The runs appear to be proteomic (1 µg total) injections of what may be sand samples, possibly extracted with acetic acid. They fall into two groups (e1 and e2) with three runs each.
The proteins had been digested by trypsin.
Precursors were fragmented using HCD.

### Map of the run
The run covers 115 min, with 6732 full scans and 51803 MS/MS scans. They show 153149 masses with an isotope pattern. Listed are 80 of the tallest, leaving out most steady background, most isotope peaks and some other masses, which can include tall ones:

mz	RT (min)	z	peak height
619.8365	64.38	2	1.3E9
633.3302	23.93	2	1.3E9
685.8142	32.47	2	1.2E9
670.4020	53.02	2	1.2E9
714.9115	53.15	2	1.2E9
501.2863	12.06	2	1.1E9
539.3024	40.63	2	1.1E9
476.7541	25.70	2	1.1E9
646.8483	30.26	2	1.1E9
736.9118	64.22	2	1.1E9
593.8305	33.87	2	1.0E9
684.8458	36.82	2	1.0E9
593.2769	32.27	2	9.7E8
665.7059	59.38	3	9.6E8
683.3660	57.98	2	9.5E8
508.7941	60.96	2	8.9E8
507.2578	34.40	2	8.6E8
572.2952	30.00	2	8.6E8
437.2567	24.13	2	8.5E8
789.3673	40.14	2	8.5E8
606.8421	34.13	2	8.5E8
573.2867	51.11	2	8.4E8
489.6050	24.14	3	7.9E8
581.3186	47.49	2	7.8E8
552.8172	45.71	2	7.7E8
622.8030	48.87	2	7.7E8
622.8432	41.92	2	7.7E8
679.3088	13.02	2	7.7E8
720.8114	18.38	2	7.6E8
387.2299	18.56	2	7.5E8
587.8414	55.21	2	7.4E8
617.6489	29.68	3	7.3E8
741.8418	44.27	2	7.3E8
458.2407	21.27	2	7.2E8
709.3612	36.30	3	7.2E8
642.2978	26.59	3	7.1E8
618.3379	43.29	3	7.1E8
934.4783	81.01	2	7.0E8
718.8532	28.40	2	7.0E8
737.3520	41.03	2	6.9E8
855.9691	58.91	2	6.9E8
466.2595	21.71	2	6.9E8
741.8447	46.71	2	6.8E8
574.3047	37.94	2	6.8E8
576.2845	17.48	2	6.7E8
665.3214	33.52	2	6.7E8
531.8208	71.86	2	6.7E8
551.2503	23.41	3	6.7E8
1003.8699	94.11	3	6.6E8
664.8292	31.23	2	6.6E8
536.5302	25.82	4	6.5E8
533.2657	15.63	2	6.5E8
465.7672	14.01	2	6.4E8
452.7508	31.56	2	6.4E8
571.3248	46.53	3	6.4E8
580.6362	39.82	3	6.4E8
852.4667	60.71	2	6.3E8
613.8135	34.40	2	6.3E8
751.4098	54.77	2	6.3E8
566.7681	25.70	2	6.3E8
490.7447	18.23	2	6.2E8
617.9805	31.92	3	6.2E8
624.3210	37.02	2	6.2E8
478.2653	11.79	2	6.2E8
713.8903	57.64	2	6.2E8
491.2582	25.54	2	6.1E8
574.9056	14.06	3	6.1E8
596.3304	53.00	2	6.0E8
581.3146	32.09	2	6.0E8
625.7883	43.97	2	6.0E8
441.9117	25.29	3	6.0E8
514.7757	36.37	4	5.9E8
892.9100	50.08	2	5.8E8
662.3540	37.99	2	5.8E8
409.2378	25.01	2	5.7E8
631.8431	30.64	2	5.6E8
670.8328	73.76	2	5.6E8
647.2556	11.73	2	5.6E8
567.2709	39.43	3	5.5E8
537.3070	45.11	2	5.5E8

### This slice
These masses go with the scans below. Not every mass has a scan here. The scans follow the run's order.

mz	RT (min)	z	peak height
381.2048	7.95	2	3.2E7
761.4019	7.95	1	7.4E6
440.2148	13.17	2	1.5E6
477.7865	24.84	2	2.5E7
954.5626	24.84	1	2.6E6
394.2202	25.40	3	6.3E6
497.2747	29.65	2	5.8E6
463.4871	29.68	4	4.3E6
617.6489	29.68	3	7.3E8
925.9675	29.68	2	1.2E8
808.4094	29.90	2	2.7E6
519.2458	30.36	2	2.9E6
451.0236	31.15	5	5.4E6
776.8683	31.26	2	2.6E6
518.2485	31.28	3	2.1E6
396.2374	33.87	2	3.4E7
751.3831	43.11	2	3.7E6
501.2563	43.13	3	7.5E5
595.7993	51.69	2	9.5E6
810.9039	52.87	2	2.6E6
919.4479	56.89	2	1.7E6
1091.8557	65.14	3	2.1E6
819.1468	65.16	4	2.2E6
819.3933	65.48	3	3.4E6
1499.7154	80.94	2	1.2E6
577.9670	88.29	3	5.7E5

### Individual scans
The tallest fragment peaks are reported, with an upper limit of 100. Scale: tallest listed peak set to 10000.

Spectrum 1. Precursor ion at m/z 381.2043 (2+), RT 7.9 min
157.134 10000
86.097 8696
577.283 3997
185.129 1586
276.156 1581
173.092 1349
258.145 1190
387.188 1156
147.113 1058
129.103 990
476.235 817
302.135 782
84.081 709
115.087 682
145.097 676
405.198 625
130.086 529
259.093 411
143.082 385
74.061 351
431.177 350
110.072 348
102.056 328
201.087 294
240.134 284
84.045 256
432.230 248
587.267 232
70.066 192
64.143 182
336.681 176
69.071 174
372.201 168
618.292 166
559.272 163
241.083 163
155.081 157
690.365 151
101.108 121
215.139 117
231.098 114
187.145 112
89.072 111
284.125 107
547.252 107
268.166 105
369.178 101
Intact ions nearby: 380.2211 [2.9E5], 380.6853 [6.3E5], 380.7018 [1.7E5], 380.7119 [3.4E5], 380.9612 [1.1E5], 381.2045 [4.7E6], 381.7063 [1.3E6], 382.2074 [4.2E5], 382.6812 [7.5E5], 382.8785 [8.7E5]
What it could be:
1) AITAEEK, 0.90
Peak annotations:
* 74.06 = immonium T
* 84.05 = immonium E-H2O
* 84.08 = immonium K-NH3
* 86.10 = immonium L/I
* 101.11 = immonium K
* 102.06 = immonium E
* 129.10 = y1-H2O
* 130.09 = y1-NH3
* 145.10 = int TA-CO
* 147.11 = y1
* 155.08 = int TA-H2O
* 157.13 = a2
* 173.09 = int TA
* 185.13 = b2
* 187.15 = int IT-CO
* 201.09 = int AE
* 215.14 = int IT
* 231.10 = int EE-CO
* 241.08 = int EE-H2O
* 258.15 = y2-H2O
* 259.09 = int EE
* 268.17 = b3-H2O
* 276.16 = y2
* 284.13 = int TAE-H2O
* 302.14 = int TAE
* 336.68 = y6-H2O++
* 372.20 = precursor-H2O++
* 387.19 = y3-H2O
* 405.20 = y3
* 431.18 = int TAEE
* 476.24 = y4
* 559.27 = y5-H2O
* 577.28 = y5
* 690.37 = y6

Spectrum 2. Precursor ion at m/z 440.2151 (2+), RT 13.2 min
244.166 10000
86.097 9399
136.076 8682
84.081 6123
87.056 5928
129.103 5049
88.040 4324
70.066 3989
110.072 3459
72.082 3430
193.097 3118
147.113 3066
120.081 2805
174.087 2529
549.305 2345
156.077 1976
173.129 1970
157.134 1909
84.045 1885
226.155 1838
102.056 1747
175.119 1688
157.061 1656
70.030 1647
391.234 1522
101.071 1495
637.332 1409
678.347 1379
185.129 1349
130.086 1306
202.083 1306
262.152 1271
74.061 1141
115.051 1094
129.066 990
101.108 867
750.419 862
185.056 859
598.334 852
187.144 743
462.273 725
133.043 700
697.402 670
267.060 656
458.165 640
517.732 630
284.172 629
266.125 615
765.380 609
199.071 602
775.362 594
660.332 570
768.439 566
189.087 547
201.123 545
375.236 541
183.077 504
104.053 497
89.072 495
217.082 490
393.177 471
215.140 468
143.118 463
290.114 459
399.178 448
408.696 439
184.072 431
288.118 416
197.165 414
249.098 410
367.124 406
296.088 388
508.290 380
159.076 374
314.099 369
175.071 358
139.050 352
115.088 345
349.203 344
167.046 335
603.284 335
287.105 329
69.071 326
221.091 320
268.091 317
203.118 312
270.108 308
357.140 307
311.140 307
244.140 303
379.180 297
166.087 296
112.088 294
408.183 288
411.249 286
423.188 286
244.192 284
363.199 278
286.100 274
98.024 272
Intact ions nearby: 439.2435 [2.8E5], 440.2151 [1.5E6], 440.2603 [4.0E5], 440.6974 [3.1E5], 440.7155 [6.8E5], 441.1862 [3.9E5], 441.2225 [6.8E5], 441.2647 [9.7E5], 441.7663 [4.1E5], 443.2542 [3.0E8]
What it could be:
1) NSESAFPK, 0.99
Peak annotations:
* 70.07 = immonium P
* 84.05 = immonium E-H2O
* 84.08 = immonium K-NH3
* 87.06 = a1
* 101.11 = immonium K
* 102.06 = immonium E
* 120.08 = immonium F
* 129.10 = y1-H2O
* 130.09 = y1-NH3
* 147.11 = y1
* 174.09 = a2
* 184.07 = b2-H2O
* 185.06 = b2-NH3
* 202.08 = b2
* 226.16 = y2-H2O
* 244.17 = y2
* 270.11 = int ESA-H2O
* 288.12 = int ESA
* 314.10 = b3-NH3
* 391.23 = y3
* 462.27 = y4
* 549.31 = y5
* 660.33 = y6-H2O
* 678.35 = y6
* 765.38 = y7

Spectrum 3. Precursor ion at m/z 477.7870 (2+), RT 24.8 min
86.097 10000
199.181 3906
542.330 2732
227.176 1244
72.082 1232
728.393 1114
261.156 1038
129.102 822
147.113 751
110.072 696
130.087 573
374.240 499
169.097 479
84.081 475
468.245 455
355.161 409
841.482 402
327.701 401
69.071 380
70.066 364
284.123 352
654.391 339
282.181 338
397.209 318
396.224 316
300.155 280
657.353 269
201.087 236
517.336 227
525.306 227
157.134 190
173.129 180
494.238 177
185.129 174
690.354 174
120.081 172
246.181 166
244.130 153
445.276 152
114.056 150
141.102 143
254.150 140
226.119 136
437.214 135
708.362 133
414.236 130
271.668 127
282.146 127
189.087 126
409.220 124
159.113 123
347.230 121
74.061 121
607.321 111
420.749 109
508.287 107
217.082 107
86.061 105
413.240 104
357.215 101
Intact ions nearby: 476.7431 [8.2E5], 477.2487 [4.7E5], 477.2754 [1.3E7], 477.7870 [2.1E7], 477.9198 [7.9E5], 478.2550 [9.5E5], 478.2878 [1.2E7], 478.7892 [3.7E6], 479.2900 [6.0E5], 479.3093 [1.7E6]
What it could be:
1) ILADPALNK, 0.99
Peak annotations:
* 70.07 = immonium P
* 84.08 = immonium K-NH3
* 86.10 = immonium L/I
* 129.10 = y1-H2O
* 130.09 = y1-NH3
* 141.10 = int PA-CO
* 147.11 = y1
* 157.13 = int LA-CO
* 169.10 = int PA
* 185.13 = int LA
* 199.18 = a2
* 227.18 = b2
* 244.13 = y2-NH3
* 261.16 = y2
* 271.67 = y5++
* 282.18 = int PAL
* 284.12 = int ADP
* 300.16 = int LAD
* 355.16 = int ADPA
* 357.22 = y3-NH3
* 374.24 = y3
* 396.22 = int PALN
* 397.21 = int LADP
* 413.24 = b4
* 445.28 = y4
* 525.31 = y5-NH3
* 542.33 = y5
* 657.35 = y6
* 728.39 = y7
* 841.48 = y8

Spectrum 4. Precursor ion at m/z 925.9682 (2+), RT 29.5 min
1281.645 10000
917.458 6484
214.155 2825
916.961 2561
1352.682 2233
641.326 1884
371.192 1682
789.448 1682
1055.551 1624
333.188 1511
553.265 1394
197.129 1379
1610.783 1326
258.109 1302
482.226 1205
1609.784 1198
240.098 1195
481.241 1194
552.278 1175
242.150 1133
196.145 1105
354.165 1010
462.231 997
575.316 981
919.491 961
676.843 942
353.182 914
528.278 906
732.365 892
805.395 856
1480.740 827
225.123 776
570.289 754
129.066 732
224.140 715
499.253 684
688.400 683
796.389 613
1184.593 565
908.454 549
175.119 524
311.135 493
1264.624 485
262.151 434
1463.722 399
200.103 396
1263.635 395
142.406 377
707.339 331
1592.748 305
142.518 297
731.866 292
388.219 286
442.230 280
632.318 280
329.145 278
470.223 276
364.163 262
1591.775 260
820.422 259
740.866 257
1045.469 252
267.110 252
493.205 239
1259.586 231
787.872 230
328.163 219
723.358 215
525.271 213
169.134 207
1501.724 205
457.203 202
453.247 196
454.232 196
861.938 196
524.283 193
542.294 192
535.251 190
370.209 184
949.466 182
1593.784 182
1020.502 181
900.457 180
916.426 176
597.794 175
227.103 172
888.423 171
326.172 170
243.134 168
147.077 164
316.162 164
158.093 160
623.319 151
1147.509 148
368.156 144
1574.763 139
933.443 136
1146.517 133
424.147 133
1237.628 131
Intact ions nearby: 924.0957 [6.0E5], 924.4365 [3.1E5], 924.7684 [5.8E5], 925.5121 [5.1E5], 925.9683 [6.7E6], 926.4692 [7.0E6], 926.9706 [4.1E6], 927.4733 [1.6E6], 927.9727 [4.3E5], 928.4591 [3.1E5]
What it could be:
1) QIEQAPEHETLLEASR, 0.99
Peak annotations:
* 158.09 = y1-NH3
* 175.12 = y1
* 200.10 = int QA
* 214.16 = a2
* 224.14 = b2-H2O
* 225.12 = b2-NH3
* 227.10 = int PE
* 240.10 = int EQ-H2O
* 242.15 = b2
* 243.13 = int IE
* 258.11 = int EQ
* 262.15 = y2
* 267.11 = int EH
* 311.14 = int EQA-H2O
* 316.16 = y3-NH3
* 329.15 = int EQA
* 333.19 = y3
* 353.18 = b3-H2O
* 354.17 = b3-NH3
* 364.16 = int PEH
* 368.16 = int HET
* 371.19 = b3
* 442.23 = int IEQA
* 462.23 = y4
* 481.24 = b4-H2O
* 482.23 = b4-NH3
* 493.21 = int PEHE
* 499.25 = b4
* 528.28 = y9++
* 542.29 = a5
* 552.28 = b5-H2O
* 553.27 = b5-NH3
* 570.29 = b5
* 575.32 = y5
* 632.32 = y11-H2O++
* 641.33 = y11++
* 676.84 = y12++
* 688.40 = y6
* 707.34 = int PEHETL
* 731.87 = y13-H2O++
* 732.37 = y13-NH3++
* 789.45 = y7
* 796.39 = b7
* 805.40 = y14++
* 861.94 = y15++
* 916.43 = b8-NH3
* 916.96 = precursor-H2O++
* 917.46 = precursor-NH3++
* 933.44 = b8
* 1045.47 = b9-NH3
* 1055.55 = y9
* 1146.52 = b10-NH3
* 1184.59 = y10
* 1259.59 = b11-NH3
* 1263.64 = y11-H2O
* 1264.62 = y11-NH3
* 1281.65 = y11
* 1352.68 = y12
* 1463.72 = y13-NH3
* 1480.74 = y13
* 1501.72 = b13-NH3
* 1591.78 = y14-H2O
* 1592.75 = y14-NH3
* 1609.78 = y14
* 1610.78 = y14 iso1

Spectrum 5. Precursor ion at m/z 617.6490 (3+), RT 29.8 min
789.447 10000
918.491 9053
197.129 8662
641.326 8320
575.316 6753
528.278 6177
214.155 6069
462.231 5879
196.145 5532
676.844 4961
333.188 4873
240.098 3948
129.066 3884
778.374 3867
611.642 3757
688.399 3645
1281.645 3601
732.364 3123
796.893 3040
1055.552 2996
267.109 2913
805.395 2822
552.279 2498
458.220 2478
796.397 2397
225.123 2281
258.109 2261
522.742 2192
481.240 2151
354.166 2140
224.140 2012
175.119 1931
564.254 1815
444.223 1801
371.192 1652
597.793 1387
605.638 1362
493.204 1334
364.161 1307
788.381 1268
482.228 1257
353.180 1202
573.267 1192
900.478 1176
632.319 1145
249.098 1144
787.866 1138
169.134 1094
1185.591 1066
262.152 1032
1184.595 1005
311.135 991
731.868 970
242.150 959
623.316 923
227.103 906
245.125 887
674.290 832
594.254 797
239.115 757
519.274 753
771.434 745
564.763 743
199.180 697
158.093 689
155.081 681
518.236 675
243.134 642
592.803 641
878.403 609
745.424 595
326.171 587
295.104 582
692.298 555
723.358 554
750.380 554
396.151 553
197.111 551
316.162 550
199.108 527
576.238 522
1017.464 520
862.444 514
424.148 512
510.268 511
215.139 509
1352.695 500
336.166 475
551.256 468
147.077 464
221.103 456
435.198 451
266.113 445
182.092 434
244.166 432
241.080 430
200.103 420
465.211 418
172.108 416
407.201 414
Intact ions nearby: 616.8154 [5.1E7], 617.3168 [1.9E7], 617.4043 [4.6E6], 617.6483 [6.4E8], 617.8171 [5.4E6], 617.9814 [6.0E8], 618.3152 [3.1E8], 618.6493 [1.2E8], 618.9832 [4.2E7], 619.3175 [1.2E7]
Same neutral mass as scan 4, in a different charge state and at about the same time. The peaks in common include scan 4's y7, y9, y9++, y10, y11, y11++, y12++ and y14++.
What it could be:
1) QIEQAPEHETLLEASR, 0.99
Peak annotations:
* 158.09 = y1-NH3
* 172.11 = int QA-CO
* 175.12 = y1
* 197.13 = int TL-H2O
* 199.11 = int PE-CO
* 200.10 = int QA
* 214.16 = a2
* 215.14 = int TL
* 224.14 = b2-H2O
* 225.12 = b2-NH3
* 227.10 = int PE
* 239.12 = int EH-CO
* 240.10 = int EQ-H2O
* 242.15 = b2
* 243.13 = int IE
* 245.13 = y2-NH3
* 249.10 = int EH-H2O
* 258.11 = int EQ
* 262.15 = y2
* 267.11 = int EH
* 316.16 = y3-NH3
* 333.19 = y3
* 353.18 = b3-H2O
* 354.17 = b3-NH3
* 364.16 = int PEH
* 371.19 = b3
* 396.15 = int EHE
* 435.20 = int APEH
* 444.22 = y4-H2O
* 458.22 = b8-H2O++
* 462.23 = y4
* 481.24 = b4-H2O
* 482.23 = b4-NH3
* 493.20 = int PEHE
* 519.27 = y9-H2O++
* 522.74 = b9-H2O++
* 528.28 = y9++
* 552.28 = b5-H2O
* 573.27 = b10-H2O++
* 575.32 = y5
* 592.80 = y10++
* 594.25 = int PEHET
* 611.64 = precursor-H2O+++
* 632.32 = y11-H2O++
* 641.33 = y11++
* 676.84 = y12++
* 688.40 = y6
* 731.87 = y13-H2O++
* 732.36 = y13-NH3++
* 771.43 = y7-H2O
* 778.37 = b7-H2O
* 789.45 = y7
* 805.40 = y14++
* 900.48 = y8-H2O
* 918.49 = y8
* 1055.55 = y9
* 1184.60 = y10
* 1185.59 = y10 iso1
* 1281.65 = y11

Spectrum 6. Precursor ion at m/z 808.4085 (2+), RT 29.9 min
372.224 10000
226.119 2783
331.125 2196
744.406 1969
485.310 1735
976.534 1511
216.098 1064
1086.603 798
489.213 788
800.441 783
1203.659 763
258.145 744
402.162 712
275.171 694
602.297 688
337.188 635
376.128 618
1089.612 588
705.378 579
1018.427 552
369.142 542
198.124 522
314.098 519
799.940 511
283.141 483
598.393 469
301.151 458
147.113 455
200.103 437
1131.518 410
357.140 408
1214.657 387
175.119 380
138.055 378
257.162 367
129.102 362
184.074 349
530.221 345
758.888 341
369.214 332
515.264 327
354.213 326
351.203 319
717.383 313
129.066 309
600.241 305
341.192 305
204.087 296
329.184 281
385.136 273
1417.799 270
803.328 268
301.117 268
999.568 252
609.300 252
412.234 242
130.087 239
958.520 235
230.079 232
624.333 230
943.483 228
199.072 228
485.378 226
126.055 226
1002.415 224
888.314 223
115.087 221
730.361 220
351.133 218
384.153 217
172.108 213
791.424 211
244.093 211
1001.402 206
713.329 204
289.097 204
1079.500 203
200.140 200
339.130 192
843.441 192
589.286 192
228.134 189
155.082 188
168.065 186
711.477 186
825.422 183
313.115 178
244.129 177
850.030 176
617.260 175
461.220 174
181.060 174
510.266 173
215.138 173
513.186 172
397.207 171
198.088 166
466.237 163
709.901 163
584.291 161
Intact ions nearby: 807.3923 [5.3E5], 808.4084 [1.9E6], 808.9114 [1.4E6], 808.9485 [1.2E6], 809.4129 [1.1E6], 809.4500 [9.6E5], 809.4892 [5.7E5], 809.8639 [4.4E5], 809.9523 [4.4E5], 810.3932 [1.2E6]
What it could be:
1) TNDAQSC(cam)QIIIPQK, 0.99
Peak annotations:
* 129.10 = y1-H2O
* 130.09 = y1-NH3
* 147.11 = y1
* 172.11 = int AQ-CO
* 198.09 = b2-H2O
* 198.12 = int PQ-CO
* 199.07 = b2-NH3
* 200.10 = int AQ
* 216.10 = b2
* 226.12 = int PQ
* 230.08 = int ND
* 257.16 = y2-H2O
* 258.15 = y2-NH3
* 275.17 = y2
* 289.10 = int C(cam)Q
* 301.12 = int NDA
* 313.12 = b3-H2O
* 314.10 = b3-NH3
* 331.13 = b3
* 354.21 = y3-H2O
* 372.22 = y3
* 376.13 = int QSC(cam)
* 384.15 = b4-H2O
* 385.14 = b4-NH3
* 402.16 = b4
* 485.31 = y4
* 489.21 = int SC(cam)QI
* 515.26 = int C(cam)QII
* 530.22 = b5
* 598.39 = y5
* 617.26 = b6
* 711.48 = y6
* 888.31 = b8-NH3
* 999.57 = y8
* 1001.40 = b9-NH3
* 1018.43 = b9
* 1086.60 = y9
* 1131.52 = b10
* 1214.66 = y10

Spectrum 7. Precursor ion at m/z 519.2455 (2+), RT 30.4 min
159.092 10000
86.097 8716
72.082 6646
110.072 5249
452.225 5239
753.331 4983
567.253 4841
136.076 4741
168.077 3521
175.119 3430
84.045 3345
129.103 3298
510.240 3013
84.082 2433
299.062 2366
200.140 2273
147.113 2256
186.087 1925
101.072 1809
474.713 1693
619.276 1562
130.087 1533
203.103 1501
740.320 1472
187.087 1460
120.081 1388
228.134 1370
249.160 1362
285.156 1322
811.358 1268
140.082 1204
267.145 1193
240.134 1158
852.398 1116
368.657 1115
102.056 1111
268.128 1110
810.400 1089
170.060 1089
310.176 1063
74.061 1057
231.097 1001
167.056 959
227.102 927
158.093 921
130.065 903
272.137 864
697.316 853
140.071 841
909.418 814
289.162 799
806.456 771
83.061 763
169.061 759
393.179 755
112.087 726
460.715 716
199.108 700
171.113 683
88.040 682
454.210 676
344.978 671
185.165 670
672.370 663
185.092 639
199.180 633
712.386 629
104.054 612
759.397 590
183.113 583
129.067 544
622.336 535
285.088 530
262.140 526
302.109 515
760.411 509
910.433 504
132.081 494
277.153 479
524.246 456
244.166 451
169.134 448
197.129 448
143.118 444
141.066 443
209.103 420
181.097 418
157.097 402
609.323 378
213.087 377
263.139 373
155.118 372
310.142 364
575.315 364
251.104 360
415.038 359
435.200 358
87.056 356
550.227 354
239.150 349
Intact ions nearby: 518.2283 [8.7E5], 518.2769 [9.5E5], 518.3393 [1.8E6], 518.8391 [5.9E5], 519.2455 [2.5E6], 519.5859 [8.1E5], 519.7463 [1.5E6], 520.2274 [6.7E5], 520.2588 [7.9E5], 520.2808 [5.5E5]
What it could be:
1) QGVWDYNR, 0.99
Peak annotations:
* 72.08 = immonium V
* 84.05 = immonium Q-NH3
* 87.06 = immonium N
* 88.04 = immonium D
* 101.07 = a1
* 112.09 = immonium R-NH3
* 129.10 = int GV-CO
* 136.08 = immonium Y
* 157.10 = int GV
* 158.09 = a2
* 159.09 = immonium W
* 168.08 = b2-H2O
* 169.06 = b2-NH3
* 175.12 = y1
* 186.09 = b2
* 267.15 = b3-H2O
* 268.13 = b3-NH3
* 272.14 = y2-NH3
* 285.16 = b3
* 289.16 = y2
* 368.66 = y5-NH3++
* 435.20 = y3-NH3
* 452.23 = y3
* 454.21 = b4-NH3
* 510.24 = precursor-H2O++
* 550.23 = y4-NH3
* 567.25 = y4
* 753.33 = y5
* 852.40 = y6
* 909.42 = y7

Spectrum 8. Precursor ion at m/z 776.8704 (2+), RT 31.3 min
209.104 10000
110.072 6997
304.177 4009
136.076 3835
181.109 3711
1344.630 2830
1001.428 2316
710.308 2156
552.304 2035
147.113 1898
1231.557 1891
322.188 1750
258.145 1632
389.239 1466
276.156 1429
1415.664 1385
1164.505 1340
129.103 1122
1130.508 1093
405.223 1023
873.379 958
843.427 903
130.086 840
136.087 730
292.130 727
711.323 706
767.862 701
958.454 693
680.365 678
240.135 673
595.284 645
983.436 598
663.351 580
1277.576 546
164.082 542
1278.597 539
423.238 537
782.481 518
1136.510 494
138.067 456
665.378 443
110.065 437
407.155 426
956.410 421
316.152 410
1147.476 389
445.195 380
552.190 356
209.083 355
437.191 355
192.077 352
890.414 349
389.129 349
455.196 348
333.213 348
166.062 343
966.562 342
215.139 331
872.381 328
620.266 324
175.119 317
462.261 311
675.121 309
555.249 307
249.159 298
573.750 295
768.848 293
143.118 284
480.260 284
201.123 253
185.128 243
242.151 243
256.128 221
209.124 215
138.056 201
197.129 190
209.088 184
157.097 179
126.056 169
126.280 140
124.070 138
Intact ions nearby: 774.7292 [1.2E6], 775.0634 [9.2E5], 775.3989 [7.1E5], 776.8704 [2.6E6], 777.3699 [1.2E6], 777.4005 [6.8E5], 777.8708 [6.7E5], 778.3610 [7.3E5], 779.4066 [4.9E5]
What it could be:
1) HALTGDDYQYLEK, 0.99
Peak annotations:
* 110.07 = immonium H
* 129.10 = y1-H2O
* 130.09 = y1-NH3
* 136.08 = immonium Y
* 147.11 = y1
* 181.11 = a2
* 185.13 = int AL
* 197.13 = int LT-H2O
* 209.10 = b2
* 215.14 = int LT
* 258.15 = y2-H2O
* 276.16 = y2
* 292.13 = int YQ
* 304.18 = b3-H2O
* 322.19 = b3
* 389.13 = int TGDD
* 389.24 = y3
* 405.22 = b4-H2O
* 407.16 = int DYQ
* 423.24 = b4
* 437.19 = b8++
* 455.20 = int YQY
* 480.26 = b5
* 552.30 = y4
* 573.75 = b10-H2O++
* 595.28 = b6
* 680.37 = y5
* 710.31 = b7
* 767.86 = precursor-H2O++
* 843.43 = y6
* 873.38 = b8
* 958.45 = y7
* 983.44 = b9-H2O
* 1001.43 = b9
* 1130.51 = y9
* 1136.51 = a10
* 1147.48 = b10-NH3
* 1164.51 = b10
* 1231.56 = y10
* 1277.58 = b11
* 1344.63 = y11
* 1415.66 = y12

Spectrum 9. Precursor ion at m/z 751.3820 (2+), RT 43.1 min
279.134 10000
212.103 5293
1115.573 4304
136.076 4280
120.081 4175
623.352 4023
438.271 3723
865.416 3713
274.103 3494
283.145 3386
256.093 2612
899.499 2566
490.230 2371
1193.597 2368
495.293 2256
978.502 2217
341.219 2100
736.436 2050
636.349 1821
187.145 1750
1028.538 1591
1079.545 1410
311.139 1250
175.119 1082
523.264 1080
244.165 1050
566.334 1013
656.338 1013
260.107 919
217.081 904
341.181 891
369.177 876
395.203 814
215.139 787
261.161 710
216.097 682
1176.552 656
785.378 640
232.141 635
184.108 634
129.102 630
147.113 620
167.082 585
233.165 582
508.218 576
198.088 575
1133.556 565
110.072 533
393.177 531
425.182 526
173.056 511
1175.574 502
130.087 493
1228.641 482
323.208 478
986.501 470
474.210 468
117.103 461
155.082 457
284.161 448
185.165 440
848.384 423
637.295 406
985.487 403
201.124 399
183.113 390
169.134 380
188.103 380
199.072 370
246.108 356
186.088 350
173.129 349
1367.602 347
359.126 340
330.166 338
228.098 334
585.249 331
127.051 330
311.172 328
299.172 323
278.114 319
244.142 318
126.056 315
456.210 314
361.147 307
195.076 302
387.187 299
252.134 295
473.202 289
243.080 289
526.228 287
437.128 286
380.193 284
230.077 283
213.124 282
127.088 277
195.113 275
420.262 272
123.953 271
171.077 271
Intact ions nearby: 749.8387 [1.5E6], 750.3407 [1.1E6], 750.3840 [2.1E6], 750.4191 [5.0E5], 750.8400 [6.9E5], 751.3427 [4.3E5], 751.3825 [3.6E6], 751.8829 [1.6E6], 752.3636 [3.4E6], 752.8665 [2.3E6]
What it could be:
1) GDTLSEYIGAGPPPK, 0.99
Peak annotations:
* 129.10 = y1-H2O
* 130.09 = y1-NH3
* 136.08 = immonium Y
* 147.11 = y1
* 173.06 = b2
* 186.09 = int GAG
* 244.17 = y2
* 246.11 = a3
* 252.13 = int GPP
* 256.09 = b3-H2O
* 274.10 = b3
* 299.17 = int IGAG
* 323.21 = y3-H2O
* 330.17 = int DTL
* 341.22 = y3
* 369.18 = b4-H2O
* 387.19 = b4
* 420.26 = y4-H2O
* 438.27 = y4
* 456.21 = b5-H2O
* 495.29 = y5
* 566.33 = y6
* 585.25 = b6-H2O
* 623.35 = y7
* 736.44 = y8
* 899.50 = y9
* 1028.54 = y10
* 1115.57 = y11

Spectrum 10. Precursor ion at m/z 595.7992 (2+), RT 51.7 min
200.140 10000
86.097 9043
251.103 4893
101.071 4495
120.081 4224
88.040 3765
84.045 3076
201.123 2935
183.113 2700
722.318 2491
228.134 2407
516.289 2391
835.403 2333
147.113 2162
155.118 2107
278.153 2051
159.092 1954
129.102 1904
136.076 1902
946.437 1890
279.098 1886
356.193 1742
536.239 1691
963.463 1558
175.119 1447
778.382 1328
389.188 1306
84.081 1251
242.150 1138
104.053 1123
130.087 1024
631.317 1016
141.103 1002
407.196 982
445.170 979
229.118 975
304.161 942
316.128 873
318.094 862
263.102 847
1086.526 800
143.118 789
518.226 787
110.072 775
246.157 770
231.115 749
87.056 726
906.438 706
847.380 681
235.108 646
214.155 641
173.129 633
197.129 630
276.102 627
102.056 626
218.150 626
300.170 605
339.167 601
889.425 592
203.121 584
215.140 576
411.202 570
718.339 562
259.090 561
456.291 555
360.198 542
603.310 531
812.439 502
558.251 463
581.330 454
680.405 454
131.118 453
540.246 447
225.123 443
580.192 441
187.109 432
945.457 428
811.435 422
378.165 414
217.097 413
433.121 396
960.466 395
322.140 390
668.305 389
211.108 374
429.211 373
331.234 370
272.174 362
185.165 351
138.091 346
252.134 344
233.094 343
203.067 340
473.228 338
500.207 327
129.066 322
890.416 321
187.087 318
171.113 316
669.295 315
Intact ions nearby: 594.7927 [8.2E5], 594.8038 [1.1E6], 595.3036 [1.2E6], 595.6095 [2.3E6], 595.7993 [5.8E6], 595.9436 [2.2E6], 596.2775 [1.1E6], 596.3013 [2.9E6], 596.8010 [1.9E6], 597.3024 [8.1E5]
What it could be:
1) NLQLWEEMK, 0.99
Peak annotations:
* 84.05 = immonium E-H2O
* 84.08 = immonium K-NH3
* 86.10 = immonium L/I
* 87.06 = a1
* 101.07 = immonium Q
* 102.06 = immonium E
* 104.05 = immonium M
* 129.10 = y1-H2O
* 130.09 = y1-NH3
* 147.11 = y1
* 159.09 = immonium W
* 200.14 = a2
* 211.11 = b2-NH3
* 228.13 = b2
* 278.15 = y2
* 339.17 = b3-NH3
* 356.19 = b3
* 389.19 = y3-H2O
* 407.20 = y3
* 411.20 = int LWE-H2O
* 429.21 = int LWE
* 445.17 = int WEE
* 473.23 = y7-H2O++
* 518.23 = y4-H2O
* 536.24 = y4
* 722.32 = y5
* 835.40 = y6
* 945.46 = y7-H2O
* 946.44 = y7-NH3
* 963.46 = y7
Probably co-isolated: FDSDDVTVQFDGVNAR [z=3] - y1 175.12, y2 246.16, b2 263.10, y3 360.20, y5 516.29, b5 580.19, y6 631.32, y7 778.38, y8 906.44

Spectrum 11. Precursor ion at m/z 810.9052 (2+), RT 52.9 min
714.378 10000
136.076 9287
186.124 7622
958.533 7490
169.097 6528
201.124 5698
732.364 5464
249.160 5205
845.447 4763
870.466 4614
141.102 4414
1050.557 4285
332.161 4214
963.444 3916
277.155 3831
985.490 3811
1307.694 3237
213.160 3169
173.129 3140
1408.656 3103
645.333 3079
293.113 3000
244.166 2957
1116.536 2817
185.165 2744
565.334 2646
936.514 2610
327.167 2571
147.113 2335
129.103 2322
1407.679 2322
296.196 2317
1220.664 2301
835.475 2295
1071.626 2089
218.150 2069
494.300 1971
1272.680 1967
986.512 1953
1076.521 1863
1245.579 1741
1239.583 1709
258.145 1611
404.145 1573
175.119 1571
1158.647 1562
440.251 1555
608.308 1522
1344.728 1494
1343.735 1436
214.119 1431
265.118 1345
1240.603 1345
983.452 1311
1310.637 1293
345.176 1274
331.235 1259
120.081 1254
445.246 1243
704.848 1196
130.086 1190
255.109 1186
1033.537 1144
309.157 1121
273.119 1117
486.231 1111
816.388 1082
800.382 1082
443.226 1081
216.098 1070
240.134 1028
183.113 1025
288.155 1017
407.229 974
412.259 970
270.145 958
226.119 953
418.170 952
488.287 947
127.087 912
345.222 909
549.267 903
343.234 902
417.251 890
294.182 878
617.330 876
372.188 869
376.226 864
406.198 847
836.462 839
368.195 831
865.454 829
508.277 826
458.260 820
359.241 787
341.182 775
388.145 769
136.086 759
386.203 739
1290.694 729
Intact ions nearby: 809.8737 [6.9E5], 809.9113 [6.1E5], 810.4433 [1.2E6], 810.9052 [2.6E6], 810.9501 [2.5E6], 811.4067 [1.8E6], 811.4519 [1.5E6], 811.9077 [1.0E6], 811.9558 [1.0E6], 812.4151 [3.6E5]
What it could be:
1) NVPAYLYEYTYPK, 0.99
Peak annotations:
* 129.10 = y1-H2O
* 130.09 = y1-NH3
* 136.08 = immonium Y
* 147.11 = y1
* 186.12 = a2
* 214.12 = b2
* 244.17 = y2
* 407.23 = y3
* 508.28 = y4
* 800.38 = y6
* 963.44 = y7
* 1076.52 = y8
* 1239.58 = y9
* 1310.64 = y10
* 1407.68 = y11
Probably co-isolated: LYANSILLSGNEIGR [z=2] - y1 175.12, b2 277.16, y3 345.22, b5 549.27, y6 645.33, y7 732.36, y8 845.45, y9 958.53, y11 1158.65, y13 1343.74

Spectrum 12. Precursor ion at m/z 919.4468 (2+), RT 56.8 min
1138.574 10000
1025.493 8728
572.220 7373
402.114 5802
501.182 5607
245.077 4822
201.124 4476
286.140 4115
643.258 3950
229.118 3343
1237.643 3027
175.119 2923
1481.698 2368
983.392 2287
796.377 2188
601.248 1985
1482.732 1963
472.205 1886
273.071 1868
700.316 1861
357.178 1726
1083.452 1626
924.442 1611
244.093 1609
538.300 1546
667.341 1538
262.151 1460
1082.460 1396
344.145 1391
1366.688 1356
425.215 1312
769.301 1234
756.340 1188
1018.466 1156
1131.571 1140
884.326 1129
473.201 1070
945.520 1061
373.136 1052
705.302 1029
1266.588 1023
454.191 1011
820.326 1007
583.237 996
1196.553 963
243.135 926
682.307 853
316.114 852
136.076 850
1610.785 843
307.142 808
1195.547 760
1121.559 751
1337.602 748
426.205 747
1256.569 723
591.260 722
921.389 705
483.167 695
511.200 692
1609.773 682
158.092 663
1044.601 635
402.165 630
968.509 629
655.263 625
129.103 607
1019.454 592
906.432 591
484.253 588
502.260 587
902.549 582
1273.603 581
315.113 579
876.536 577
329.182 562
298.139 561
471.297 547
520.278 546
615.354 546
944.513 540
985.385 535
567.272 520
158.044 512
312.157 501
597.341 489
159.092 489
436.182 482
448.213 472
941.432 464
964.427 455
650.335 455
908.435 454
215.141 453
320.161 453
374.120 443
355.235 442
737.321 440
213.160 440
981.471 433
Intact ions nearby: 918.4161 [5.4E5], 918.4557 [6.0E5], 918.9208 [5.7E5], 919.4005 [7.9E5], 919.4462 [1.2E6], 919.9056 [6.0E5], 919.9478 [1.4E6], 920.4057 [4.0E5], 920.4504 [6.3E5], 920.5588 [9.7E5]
What it could be:
1) DLGADEVITQEELYSR, 0.99
Peak annotations:
* 136.08 = immonium Y
* 158.09 = y1-NH3
* 175.12 = y1
* 201.12 = a2
* 213.16 = int VI
* 215.14 = int IT
* 229.12 = b2
* 243.14 = int EL
* 244.09 = int GAD
* 245.08 = int DE
* 262.15 = y2
* 286.14 = b3
* 316.11 = int ADE
* 329.18 = a4
* 344.15 = int DEV
* 357.18 = b4
* 373.14 = int GADE
* 425.22 = y3
* 454.19 = b5-H2O
* 472.21 = b5
* 538.30 = y4
* 583.24 = b6-H2O
* 601.25 = b6
* 667.34 = y5
* 682.31 = b7-H2O
* 700.32 = b7
* 796.38 = y6
* 906.43 = y7-H2O
* 924.44 = y7
* 1025.49 = y8
* 1138.57 = y9
* 1237.64 = y10
* 1366.69 = y11
* 1609.77 = y14
* 1610.79 = y14 iso1

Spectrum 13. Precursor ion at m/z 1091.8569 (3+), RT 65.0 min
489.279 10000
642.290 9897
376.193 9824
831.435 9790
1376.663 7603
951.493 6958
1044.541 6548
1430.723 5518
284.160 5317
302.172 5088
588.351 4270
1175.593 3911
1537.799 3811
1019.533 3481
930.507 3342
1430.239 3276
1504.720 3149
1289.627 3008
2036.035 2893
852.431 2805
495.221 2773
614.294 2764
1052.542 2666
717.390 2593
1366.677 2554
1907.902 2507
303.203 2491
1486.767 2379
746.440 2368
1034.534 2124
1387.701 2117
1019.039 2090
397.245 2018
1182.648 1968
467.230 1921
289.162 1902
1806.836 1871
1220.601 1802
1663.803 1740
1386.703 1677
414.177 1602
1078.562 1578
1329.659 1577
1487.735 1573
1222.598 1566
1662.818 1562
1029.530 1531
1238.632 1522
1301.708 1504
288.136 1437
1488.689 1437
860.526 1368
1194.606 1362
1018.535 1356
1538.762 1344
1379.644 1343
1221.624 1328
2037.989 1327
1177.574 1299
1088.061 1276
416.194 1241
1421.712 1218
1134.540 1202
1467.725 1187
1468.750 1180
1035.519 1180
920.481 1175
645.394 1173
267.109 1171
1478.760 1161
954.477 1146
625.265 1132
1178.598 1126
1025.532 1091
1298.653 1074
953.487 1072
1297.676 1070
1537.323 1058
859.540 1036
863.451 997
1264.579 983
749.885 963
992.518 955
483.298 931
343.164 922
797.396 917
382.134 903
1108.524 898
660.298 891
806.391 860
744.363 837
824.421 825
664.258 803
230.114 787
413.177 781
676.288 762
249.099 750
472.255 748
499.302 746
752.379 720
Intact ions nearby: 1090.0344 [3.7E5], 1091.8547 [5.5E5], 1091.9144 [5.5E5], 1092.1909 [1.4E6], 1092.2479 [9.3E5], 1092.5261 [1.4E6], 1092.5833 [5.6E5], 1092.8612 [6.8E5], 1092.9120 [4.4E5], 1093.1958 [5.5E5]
What it could be:
1) LDEHFPLVTWQTGSGTQSNMNVNEVISNR, 0.99
Peak annotations:
* 230.11 = int QT
* 249.10 = int EH-H2O
* 267.11 = int EH
* 288.14 = int TW
* 289.16 = y2
* 343.16 = int VNE
* 376.19 = y3
* 382.13 = int DEH
* 414.18 = int EHF
* 416.19 = int TWQ
* 472.26 = y4-NH3
* 489.28 = y4
* 495.22 = b4
* 588.35 = y5
* 614.29 = a5
* 642.29 = b5
* 717.39 = y6
* 744.36 = y13-NH3++
* 797.40 = b14-H2O++
* 806.39 = b14++
* 831.44 = y7
* 852.43 = b7
* 930.51 = y8
* 951.49 = b8
* 1034.53 = b9-H2O
* 1044.54 = y9
* 1052.54 = b9
* 1175.59 = y10
* 1220.60 = b10-H2O
* 1238.63 = b10
* 1289.63 = y11
* 1366.68 = b11
* 1376.66 = y12
* 1467.73 = b12
* 1504.72 = y13
* 1662.82 = y15
* 1806.84 = y17
* 1907.90 = y18

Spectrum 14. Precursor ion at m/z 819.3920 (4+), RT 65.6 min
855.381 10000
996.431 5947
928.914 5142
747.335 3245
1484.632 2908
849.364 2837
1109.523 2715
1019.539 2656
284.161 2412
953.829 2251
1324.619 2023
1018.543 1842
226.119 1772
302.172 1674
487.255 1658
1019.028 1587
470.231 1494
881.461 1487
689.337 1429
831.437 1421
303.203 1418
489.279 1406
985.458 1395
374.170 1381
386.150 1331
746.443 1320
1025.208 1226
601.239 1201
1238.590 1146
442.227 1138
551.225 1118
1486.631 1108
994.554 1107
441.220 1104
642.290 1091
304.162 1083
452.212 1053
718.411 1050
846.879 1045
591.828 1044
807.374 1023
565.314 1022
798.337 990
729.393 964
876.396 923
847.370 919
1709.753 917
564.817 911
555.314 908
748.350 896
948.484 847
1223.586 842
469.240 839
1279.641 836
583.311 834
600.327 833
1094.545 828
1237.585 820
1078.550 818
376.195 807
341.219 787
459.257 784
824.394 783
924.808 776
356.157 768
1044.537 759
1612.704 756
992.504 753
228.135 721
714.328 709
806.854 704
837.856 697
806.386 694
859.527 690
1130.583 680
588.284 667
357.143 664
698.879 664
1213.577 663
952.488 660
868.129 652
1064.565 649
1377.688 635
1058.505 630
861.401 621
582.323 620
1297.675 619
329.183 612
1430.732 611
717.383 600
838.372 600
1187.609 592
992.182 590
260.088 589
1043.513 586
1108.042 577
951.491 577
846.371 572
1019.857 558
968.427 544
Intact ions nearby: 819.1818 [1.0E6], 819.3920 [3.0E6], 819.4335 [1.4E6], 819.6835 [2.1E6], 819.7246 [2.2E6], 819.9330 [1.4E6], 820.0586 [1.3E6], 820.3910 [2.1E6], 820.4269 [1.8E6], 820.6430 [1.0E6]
Compared with scan 13, the neutral mass is about 0.99 Da heavier. Recurring here: scan 13's b5, b8, b14++, y3, y4, y6, y7 and y9.
What it could be:
1) LDEHFPLVTWQTGSGTQSN(deam)MNVNEVISNR, 0.55
2) LDEHFPLVTWQTGSGTQ(deam)SNMNVNEVISNR, 0.15
3) LDEHFPLVTWQ(deam)TGSGTQSNMNVNEVISNR, 0.05
4) LDEHFPLVTWQTGSGTQSNMNVNEVISNR picked at isotope +1, 0.05
A deamidated peptide is hard to tell from a heavier isotope of the unmodified one.
Peak annotations for the leading candidate:
* 376.20 = y3
* 489.28 = y4
* 588.28 = y10++
* 642.29 = b5
* 689.34 = y12++
* 717.38 = y6
* 806.39 = b14++
* 831.44 = y7
* 951.49 = b8
* 952.49 = b8 iso1
* 1044.54 = y9
* 1213.58 = b22-H2O++

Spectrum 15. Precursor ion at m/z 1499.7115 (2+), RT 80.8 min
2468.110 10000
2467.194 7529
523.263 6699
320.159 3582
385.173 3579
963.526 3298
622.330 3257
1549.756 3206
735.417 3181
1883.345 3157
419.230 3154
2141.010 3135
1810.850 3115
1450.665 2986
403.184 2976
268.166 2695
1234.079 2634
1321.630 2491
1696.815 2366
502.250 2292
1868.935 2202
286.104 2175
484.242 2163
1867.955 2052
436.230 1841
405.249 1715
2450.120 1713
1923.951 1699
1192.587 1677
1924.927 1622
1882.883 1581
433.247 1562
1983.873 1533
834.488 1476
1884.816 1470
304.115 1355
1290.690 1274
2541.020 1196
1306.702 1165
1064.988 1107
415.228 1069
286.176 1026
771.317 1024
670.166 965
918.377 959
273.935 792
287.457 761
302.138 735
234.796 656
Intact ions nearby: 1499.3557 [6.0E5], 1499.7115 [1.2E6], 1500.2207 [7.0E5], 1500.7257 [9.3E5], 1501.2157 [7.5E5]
What it could be:
1) ITAFVPNDGC(cam)LNFVEENDEVLVSGFGR, 0.90
Peak annotations:
* 268.17 = b3-H2O
* 286.18 = b3
* 320.16 = int TAF
* 405.25 = a4
* 415.23 = b4-H2O
* 419.23 = int TAFV
* 433.25 = b4
* 436.23 = y4
* 523.26 = y5
* 622.33 = y6
* 735.42 = y7
* 834.49 = y8
* 963.53 = y9
* 1192.59 = y11
* 1234.08 = y22++
* 1321.63 = y12
* 1450.67 = y13
* 1549.76 = y14
* 1696.82 = y15
* 1810.85 = y16
* 1923.95 = y17
* 2141.01 = y19
* 2450.12 = y22-NH3

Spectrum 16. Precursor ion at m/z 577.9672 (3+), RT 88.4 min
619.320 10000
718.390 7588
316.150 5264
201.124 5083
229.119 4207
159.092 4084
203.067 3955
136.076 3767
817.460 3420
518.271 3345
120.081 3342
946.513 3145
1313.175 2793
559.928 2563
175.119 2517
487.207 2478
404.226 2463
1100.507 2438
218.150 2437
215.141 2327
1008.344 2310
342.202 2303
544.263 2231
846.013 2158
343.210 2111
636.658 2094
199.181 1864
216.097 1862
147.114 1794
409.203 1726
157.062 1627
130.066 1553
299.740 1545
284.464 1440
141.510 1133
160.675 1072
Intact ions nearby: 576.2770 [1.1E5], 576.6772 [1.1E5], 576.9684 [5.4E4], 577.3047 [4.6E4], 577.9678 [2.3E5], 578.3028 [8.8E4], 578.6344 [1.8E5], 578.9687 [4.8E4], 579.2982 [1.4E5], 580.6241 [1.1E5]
What it could be:
1) SDLIDLEEVVTNWAK, 0.99
Peak annotations:
* 147.11 = y1
* 159.09 = immonium W
* 201.12 = y2-NH3
* 203.07 = b2
* 216.10 = int TN
* 218.15 = y2
* 229.12 = int DL
* 316.15 = b3
* 342.20 = int DLI
* 404.23 = y3
* 487.21 = int DLEE
* 518.27 = y4
* 544.26 = b5
* 619.32 = y5
* 718.39 = y6
* 817.46 = y7
* 946.51 = y8

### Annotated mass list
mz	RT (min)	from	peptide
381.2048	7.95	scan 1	AITAEEK
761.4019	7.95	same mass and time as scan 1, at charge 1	AITAEEK
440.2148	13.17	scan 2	NSESAFPK
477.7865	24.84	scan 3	ILADPALNK
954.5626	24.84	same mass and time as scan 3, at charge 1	ILADPALNK
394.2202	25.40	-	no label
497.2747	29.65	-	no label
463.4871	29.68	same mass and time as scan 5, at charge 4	QIEQAPEHETLLEASR
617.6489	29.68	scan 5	QIEQAPEHETLLEASR
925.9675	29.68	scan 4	QIEQAPEHETLLEASR
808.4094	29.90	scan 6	TNDAQSC(cam)QIIIPQK
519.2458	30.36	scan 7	QGVWDYNR
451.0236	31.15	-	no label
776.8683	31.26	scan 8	HALTGDDYQYLEK
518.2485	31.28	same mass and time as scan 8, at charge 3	HALTGDDYQYLEK
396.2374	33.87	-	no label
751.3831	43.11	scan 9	GDTLSEYIGAGPPPK
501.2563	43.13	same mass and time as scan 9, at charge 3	GDTLSEYIGAGPPPK
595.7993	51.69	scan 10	NLQLWEEMK
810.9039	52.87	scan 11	NVPAYLYEYTYPK
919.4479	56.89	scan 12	DLGADEVITQEELYSR
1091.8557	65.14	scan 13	LDEHFPLVTWQTGSGTQSNMNVNEVISNR
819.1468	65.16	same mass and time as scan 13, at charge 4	LDEHFPLVTWQTGSGTQSNMNVNEVISNR
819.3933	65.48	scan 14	LDEHFPLVTWQTGSGTQSN(deam)MNVNEVISNR (uncertain)
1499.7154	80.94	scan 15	ITAFVPNDGC(cam)LNFVEENDEVLVSGFGR
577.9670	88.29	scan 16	SDLIDLEEVVTNWAK